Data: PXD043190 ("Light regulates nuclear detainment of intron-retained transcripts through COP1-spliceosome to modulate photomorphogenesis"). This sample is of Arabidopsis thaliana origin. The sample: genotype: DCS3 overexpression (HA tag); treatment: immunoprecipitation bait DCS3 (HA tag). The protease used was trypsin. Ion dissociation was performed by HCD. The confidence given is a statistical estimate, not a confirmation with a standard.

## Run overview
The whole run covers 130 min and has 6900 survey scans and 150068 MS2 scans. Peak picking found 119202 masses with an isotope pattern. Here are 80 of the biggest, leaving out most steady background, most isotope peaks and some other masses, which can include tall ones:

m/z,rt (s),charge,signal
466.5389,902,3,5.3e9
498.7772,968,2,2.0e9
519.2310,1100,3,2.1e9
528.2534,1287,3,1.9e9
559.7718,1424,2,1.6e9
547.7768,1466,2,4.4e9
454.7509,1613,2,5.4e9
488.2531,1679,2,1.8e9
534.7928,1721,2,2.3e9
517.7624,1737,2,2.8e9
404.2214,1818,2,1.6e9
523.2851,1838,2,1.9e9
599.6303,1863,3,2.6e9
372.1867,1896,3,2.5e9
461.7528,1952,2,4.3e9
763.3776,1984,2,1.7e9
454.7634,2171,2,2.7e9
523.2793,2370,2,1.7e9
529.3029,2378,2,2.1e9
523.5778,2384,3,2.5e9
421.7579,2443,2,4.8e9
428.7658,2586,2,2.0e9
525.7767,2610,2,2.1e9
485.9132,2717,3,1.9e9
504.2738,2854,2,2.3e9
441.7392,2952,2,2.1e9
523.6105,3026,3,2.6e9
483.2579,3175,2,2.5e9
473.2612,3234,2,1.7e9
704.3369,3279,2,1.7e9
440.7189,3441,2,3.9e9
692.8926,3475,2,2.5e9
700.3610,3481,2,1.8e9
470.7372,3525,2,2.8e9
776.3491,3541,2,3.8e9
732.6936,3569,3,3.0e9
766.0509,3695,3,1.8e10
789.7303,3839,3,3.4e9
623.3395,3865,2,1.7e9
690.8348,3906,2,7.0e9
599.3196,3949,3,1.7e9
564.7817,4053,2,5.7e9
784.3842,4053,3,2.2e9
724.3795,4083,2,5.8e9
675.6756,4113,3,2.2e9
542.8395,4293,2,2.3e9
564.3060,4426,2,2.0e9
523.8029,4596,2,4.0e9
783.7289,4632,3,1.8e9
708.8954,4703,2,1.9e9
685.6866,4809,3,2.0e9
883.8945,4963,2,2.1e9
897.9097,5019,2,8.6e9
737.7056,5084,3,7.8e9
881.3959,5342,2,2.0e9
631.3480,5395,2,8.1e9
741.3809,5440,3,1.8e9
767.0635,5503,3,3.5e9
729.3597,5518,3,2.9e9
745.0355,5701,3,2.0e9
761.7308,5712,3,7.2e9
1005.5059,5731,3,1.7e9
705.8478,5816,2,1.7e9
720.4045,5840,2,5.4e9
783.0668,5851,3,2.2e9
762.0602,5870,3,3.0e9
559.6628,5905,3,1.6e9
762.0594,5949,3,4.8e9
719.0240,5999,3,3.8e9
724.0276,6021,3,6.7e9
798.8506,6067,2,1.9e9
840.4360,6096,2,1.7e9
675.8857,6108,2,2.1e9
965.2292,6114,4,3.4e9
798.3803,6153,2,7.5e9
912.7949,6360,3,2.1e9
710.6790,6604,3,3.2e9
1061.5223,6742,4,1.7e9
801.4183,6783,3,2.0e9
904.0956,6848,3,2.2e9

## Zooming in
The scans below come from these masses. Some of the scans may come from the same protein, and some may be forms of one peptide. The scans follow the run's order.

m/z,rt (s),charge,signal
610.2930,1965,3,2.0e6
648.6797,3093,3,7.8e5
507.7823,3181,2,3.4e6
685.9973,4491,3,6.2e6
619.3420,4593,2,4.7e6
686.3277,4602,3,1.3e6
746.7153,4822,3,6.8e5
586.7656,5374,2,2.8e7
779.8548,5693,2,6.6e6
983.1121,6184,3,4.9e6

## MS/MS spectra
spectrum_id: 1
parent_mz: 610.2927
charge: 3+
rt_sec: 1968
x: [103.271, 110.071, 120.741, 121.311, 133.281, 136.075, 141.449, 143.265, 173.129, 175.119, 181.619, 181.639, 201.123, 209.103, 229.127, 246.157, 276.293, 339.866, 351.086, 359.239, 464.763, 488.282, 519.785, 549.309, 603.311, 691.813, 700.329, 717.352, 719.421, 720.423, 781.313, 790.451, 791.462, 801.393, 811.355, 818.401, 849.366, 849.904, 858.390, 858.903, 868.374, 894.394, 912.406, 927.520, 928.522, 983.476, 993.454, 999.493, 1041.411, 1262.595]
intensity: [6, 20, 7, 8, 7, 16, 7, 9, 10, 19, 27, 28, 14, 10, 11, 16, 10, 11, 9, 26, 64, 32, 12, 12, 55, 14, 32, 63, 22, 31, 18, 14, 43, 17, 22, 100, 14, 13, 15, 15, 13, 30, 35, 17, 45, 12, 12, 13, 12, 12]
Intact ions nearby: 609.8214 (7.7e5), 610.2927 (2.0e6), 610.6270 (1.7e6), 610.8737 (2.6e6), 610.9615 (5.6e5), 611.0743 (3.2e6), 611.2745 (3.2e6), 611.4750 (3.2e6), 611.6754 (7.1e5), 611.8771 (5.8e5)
Possible identities: {"ISTQHDETVTNDEIAR": 0.99}
From: S-adenosylmethionine synthase 2 (SAM2, P17562) (or a close relative)
Matched peaks:
mz,ion
818.401,y7
717.352,y6
603.311,y5
912.406,b8
700.329,y12++
488.282,y4
894.394,b8-H2O
359.239,y3
811.355,b7
110.071,imm. H
175.119,y1
246.157,y2
858.390,y15++
691.813,y12-NH3++
201.123,b2
1262.595,y11
993.454,b9-H2O
229.127,y2-NH3
173.129,a2

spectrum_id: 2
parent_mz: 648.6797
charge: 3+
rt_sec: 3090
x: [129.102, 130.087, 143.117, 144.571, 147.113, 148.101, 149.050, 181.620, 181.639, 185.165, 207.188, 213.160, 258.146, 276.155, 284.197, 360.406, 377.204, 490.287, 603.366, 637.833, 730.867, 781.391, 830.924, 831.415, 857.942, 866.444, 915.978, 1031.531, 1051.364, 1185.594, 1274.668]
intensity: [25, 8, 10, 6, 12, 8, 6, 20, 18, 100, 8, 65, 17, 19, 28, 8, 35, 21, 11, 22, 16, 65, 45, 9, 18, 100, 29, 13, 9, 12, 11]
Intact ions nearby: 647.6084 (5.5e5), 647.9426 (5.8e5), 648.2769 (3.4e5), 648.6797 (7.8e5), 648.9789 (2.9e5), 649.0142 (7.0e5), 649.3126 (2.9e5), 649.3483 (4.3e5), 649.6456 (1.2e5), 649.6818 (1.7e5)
Possible identities: {"IVAVTGEKDQDNALITEK": 0.99}
From: Ribosomal RNA-processing protein 43 (At1g60080, Q9ZUI4)
Matched peaks:
mz,ion
866.444,y16++
185.165,a2
213.160,b2
781.391,y14++
830.924,y15++
377.204,y3
915.978,y17++
284.197,b3
129.102,y1-H2O
637.833,y11++
490.287,y4
276.155,y2
258.146,y2-H2O
730.867,y13++
1031.531,y9
147.113,y1
603.366,y5
1274.668,y11
130.087,y1-NH3

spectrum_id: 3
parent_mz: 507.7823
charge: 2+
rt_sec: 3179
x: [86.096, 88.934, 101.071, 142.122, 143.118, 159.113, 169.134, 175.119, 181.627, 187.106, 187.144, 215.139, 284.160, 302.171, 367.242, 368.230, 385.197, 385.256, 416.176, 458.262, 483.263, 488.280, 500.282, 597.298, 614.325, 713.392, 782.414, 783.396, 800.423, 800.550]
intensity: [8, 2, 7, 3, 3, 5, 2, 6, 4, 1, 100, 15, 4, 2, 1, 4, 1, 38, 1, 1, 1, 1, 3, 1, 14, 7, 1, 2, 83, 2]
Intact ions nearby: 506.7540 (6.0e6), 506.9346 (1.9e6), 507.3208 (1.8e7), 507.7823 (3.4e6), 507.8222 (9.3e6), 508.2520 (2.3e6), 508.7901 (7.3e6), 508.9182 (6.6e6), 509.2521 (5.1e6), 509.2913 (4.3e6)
Possible identities: {"TISVNDPLR": 0.99}
From: Cytochrome c biogenesis protein CCS1, chloroplastic (CCS1, Q9XIA4)
Matched peaks:
mz,ion
187.144,a2
800.423,y7
385.256,y3
215.139,b2
614.325,y5
86.096,imm. L/I
713.392,y6
175.119,y1
159.113,internal-SV-CO
368.230,y3-NH3
284.160,b3-H2O
500.282,y4
302.171,b3
783.396,y7-NH3
597.298,y5-NH3
782.414,y7-H2O
367.242,y3-H2O
187.106,internal-SV
416.176,internal-SVND

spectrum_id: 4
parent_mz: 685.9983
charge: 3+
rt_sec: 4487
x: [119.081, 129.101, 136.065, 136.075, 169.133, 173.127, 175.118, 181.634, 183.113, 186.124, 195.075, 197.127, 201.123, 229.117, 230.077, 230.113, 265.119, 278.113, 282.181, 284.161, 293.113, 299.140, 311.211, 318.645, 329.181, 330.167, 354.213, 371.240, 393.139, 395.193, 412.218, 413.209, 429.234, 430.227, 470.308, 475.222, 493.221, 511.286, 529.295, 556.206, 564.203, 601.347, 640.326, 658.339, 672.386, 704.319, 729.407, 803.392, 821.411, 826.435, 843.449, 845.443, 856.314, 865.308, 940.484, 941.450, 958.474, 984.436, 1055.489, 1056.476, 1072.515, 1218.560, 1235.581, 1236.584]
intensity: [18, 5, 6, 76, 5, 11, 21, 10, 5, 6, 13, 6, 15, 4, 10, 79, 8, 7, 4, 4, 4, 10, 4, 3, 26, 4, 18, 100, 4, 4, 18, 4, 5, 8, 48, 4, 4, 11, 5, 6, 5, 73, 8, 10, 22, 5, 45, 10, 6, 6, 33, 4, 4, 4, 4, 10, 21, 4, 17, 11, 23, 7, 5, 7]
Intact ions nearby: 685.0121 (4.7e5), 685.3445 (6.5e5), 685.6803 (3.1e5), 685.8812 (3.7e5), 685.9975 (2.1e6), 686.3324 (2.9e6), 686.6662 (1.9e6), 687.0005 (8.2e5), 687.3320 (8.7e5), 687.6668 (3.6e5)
Possible identities: {"TQVTVEYYNDNGAMVPVR": 0.99}
From: S-adenosylmethionine synthase 2 (SAM2, P17562)
Matched peaks:
mz,ion
371.240,y3
230.113,b2
136.075,imm. Y
601.347,y5
470.308,y4
729.407,y7
843.449,y8
329.181,b3
1072.515,y10
672.386,y6
175.118,y1
958.474,y9
354.213,y3-NH3
412.218,b4-H2O
1055.489,y10-NH3
201.123,internal-VT
511.286,b5-H2O
173.127,internal-VT-CO
803.392,b7-H2O
658.339,b6
941.450,y9-NH3
230.077,internal-ND
430.227,b4
640.326,b6-H2O
265.119,internal-EY-CO
278.113,internal-YN
1236.584,y11 13C
1218.560,y11-NH3
821.411,b7
197.127,internal-VP
186.124,y3++
556.206,internal-YYND
429.234,internal-VTVE
529.295,b5
183.113,internal-VT-H2O
1235.581,y11
169.133,internal-VP-CO
330.167,internal-TVE
229.117,internal-VE
393.139,internal-YND
293.113,internal-EY

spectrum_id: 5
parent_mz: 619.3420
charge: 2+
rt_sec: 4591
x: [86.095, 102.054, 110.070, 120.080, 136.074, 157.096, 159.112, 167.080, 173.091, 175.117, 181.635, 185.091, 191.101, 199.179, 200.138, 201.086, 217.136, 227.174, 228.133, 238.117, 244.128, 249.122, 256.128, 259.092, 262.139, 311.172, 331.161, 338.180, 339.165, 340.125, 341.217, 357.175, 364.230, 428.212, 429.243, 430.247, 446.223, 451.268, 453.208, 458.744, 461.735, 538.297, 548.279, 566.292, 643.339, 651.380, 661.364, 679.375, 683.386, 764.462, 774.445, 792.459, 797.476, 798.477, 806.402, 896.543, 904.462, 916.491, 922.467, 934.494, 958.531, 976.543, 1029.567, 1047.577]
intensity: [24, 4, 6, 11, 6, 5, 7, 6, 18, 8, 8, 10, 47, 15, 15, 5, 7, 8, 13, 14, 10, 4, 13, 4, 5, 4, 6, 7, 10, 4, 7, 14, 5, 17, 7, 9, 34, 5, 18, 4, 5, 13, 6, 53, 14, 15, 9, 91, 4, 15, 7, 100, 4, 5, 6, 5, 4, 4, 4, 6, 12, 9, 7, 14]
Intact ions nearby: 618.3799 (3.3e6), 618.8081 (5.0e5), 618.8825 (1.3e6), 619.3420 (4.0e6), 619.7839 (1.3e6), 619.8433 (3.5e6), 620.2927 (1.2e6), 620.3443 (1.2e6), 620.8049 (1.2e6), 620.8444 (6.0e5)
Possible identities: {"LLDSHLIPSATA": 0.99}
From: 14-3-3-like protein G-BOX factor 14 kappa (GRF8, P48348)
Matched peaks:
mz,ion
792.459,b7
679.375,b6
566.292,b5
191.101,y2
446.223,y5
86.095,imm. L/I
453.208,internal-LDSH
173.091,y2-H2O
428.212,y5-H2O
199.179,a2
651.380,a6
764.462,a7
1047.577,b10
238.117,internal-PSA-H2O
357.175,internal-PSAT
256.128,internal-PSA
538.297,a5
958.531,b9-H2O
185.091,internal-PS
244.128,y3-H2O
661.364,b6-H2O
976.543,b9
227.174,b2
774.445,b7-H2O
1029.567,b10-H2O
338.180,internal-SHL
331.161,y4-H2O
110.070,imm. H
548.279,b5-H2O
167.080,internal-PS-H2O
157.096,internal-PS-CO
262.139,y3
451.268,internal-SHLI
364.230,internal-HLI
340.125,internal-DSH

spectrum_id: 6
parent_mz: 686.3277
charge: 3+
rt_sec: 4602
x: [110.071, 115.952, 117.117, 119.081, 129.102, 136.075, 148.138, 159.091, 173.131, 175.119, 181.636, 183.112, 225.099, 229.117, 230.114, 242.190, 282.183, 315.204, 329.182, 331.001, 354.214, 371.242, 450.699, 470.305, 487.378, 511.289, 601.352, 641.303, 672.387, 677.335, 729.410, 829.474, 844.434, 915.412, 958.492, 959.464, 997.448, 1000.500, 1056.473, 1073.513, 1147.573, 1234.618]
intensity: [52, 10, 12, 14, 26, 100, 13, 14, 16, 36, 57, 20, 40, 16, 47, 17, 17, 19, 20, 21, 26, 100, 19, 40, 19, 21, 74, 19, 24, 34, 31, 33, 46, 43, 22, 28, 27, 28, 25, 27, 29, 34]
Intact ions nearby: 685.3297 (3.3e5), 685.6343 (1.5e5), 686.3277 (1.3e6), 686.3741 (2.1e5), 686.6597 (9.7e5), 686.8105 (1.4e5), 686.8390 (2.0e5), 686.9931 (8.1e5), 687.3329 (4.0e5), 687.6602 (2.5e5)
Compared with scan 4, the neutral mass is about 0.99 Da heavier. Recurring here: scan 4's b2, b3, y1, y3, y4, y5, y6 and y7. Moved by the same mass: that scan's y8 to 844.434, y9 to 959.464, y10 to 1073.513.
Possible identities: {"TQVTVEYYNDN(+0.98)GAMVPVR": 0.99}
From: S-adenosylmethionine synthase 2 (SAM2, P17562)
Matched peaks:
mz,ion
136.075,imm. Y
371.242,y3
601.352,y5
230.114,b2
844.434,y8
470.305,y4
175.119,y1
729.410,y7
959.464,y9
1073.513,y10
354.214,y3-NH3
1056.473,y10-NH3
672.387,y6
511.289,b5-H2O
329.182,b3
229.117,internal-VE

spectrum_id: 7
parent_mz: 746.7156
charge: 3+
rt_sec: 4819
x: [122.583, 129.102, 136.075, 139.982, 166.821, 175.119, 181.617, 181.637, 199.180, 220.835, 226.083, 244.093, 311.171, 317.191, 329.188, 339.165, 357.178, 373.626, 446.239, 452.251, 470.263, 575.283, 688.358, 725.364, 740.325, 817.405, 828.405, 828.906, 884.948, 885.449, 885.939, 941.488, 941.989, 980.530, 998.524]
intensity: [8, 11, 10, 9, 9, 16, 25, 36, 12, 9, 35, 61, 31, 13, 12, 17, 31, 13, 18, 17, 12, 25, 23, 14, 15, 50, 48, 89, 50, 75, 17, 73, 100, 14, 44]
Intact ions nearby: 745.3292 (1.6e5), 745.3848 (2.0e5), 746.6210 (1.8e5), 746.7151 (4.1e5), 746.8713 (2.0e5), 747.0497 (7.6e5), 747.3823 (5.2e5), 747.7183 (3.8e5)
Possible identities: {"ENILLGRPDADQVEIEEAAR": 0.99}
From: ABC transporter B family member 1 (ABCB1, Q9ZR72)
Matched peaks:
mz,ion
941.989,y17++ 13C
828.906,y15++ 13C
885.449,y16++ 13C
941.488,y17++
244.093,b2
817.405,y7
884.948,y16++
828.405,y15++
226.083,b2-H2O
357.178,b3
575.283,y5
688.358,y6
446.239,y4
339.165,b3-H2O
452.251,b4-H2O
175.119,y1
317.191,y3
470.263,b4

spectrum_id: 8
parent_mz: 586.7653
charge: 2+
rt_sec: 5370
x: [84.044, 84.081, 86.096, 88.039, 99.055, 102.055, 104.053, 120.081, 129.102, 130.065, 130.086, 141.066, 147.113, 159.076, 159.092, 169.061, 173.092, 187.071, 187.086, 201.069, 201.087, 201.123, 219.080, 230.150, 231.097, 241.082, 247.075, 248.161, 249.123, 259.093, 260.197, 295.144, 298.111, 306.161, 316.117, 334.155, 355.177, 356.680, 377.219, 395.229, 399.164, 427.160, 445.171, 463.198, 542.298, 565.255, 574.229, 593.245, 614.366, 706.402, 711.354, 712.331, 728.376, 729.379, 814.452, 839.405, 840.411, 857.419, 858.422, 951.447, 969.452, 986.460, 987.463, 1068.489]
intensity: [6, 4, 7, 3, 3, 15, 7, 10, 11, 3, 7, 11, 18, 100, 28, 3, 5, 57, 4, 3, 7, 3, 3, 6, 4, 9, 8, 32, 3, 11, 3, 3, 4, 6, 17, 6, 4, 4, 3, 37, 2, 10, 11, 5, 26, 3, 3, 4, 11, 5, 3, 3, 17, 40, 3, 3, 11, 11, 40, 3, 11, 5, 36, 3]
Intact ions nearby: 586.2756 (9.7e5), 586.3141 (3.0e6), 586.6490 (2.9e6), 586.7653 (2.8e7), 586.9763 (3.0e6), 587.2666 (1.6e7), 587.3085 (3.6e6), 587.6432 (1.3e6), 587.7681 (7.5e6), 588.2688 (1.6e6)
Possible identities: {"DAEEWFFTK": 0.99}
From: Keratin, type I cytoskeletal 14 (KRT14, P02533, Homo sapiens) (or a close relative), a common contaminant
Matched peaks:
mz,ion
159.076,a2
187.071,b2
395.229,y3
248.161,y2
159.092,imm. W
542.298,y4
147.113,y1
728.376,y5
316.117,b3
102.055,imm. E
129.102,y1-H2O
259.093,internal-EE
857.419,y6
445.171,internal-EEW
427.160,internal-EEW-H2O
120.081,imm. F
241.082,internal-EE-H2O
130.086,y1-NH3
201.087,internal-AE
334.155,internal-WF
230.150,y2-H2O
84.044,imm. E-H2O
306.161,internal-WF-CO
463.198,internal-EWF
173.092,internal-AE-CO
986.460,y7
84.081,imm. K-NH3
231.097,internal-EE-CO
377.219,y3-H2O
295.144,internal-FF
249.123,internal-FT
88.039,a1
711.354,y5-NH3
169.061,b2-H2O
839.405,y6-H2O

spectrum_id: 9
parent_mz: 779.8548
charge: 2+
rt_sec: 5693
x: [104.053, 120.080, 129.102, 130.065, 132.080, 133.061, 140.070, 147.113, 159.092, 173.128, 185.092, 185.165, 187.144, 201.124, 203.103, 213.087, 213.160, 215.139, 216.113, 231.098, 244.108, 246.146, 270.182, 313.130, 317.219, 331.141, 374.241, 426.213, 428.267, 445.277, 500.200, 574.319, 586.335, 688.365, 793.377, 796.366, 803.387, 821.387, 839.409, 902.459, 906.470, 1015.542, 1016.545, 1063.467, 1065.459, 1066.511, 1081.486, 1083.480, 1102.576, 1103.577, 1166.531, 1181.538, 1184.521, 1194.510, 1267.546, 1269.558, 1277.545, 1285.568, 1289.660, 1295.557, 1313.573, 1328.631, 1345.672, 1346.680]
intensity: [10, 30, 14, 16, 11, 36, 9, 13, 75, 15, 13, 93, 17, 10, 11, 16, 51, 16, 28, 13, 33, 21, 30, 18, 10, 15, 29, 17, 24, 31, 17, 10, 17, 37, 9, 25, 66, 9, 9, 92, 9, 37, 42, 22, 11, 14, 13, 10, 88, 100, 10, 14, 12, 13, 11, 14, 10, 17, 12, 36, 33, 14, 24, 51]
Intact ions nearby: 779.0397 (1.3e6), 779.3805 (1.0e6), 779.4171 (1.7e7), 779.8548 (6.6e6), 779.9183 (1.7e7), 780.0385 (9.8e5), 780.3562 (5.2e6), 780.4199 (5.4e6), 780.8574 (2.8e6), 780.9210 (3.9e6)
Possible identities: {"ETFDFRPGMMTIN": 0.99}
From: S-adenosylmethionine synthase 2 (SAM2, P17562)
Matched peaks:
mz,ion
1295.557,b11-H2O
133.061,y1
1313.573,b11
120.080,imm. F
796.366,b6
1063.467,b9-H2O
246.146,y2
1285.568,a11
213.087,b2-H2O
1066.511,y9
1181.538,y10
1328.631,y11
231.098,b2
1081.486,b9
1194.510,b10-H2O
203.103,a2
104.053,imm. M

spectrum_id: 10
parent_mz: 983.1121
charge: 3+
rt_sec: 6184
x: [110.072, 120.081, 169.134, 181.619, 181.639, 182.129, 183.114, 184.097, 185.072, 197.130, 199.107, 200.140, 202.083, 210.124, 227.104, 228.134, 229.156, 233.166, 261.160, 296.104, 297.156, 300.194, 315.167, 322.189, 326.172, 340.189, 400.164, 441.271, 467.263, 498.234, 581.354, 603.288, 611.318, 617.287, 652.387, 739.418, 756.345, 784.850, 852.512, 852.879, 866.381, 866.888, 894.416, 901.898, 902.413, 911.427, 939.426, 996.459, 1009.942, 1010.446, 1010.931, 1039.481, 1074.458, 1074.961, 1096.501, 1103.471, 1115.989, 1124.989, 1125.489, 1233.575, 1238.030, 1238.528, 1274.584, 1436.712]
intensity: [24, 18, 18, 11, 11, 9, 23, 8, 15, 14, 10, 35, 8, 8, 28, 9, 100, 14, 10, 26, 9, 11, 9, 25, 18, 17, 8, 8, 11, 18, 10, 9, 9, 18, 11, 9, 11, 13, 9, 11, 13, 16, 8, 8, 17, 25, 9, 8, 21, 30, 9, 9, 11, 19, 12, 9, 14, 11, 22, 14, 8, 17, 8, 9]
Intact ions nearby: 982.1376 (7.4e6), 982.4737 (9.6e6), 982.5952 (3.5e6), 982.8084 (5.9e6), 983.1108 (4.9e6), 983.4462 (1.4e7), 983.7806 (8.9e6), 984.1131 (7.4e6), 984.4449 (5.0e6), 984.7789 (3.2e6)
Possible identities: {"RPEDIGAGDQGHMFGYATDETPELMPL": 0.99}
From: S-adenosylmethionine synthase 2 (SAM2, P17562)
Matched peaks:
mz,ion
229.156,y2
1010.446,y18-NH3++
227.104,internal-PE
911.427,b9
110.072,imm. H
1125.489,b21++ 13C
1009.942,b19++
1074.961,b20++ 13C
498.234,b4
617.287,b12++
120.081,imm. F
340.189,internal-PEL
1238.528,b23++ 13C
866.888,b16++ 13C
1115.989,b21-H2O++
1233.575,b12
784.850,b15++
866.381,b16++
1096.501,b11
756.345,b14++
1124.989,b21++
1074.458,b20++
199.107,internal-TP
1039.481,b10
297.156,b5-H2O++
611.318,b5
901.898,b17++
1238.030,b23++

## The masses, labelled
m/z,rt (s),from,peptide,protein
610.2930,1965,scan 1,ISTQHDETVTNDEIAR,SAM2 (or a close relative)
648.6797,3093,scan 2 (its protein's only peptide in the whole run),IVAVTGEKDQDNALITEK,Ribosomal RNA-processing protein 43 (Q9ZUI4) (rests on one peptide)
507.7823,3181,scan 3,TISVNDPLR,CCS1
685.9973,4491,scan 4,TQVTVEYYNDNGAMVPVR,SAM2
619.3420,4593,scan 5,LLDSHLIPSATA,GRF8
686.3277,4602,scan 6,TQVTVEYYNDN(+0.98)GAMVPVR,SAM2
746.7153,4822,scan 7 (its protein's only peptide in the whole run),ENILLGRPDADQVEIEEAAR,ABCB1 (rests on one peptide)
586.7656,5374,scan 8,DAEEWFFTK,"KRT14 of Homo sapiens (or a close relative), a contaminant"
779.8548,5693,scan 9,ETFDFRPGMMTIN,SAM2
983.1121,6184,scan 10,RPEDIGAGDQGHMFGYATDETPELMPL,SAM2

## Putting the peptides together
- Scans 1, 4, 6, 9 and 10: 4 peptides of S-adenosylmethionine synthase 2 (SAM2, P17562). These scans cover residues 114-140, 170-187, 193-208 and 339-351 of its 393 residues. 1 of the peptides could also come from a close relative.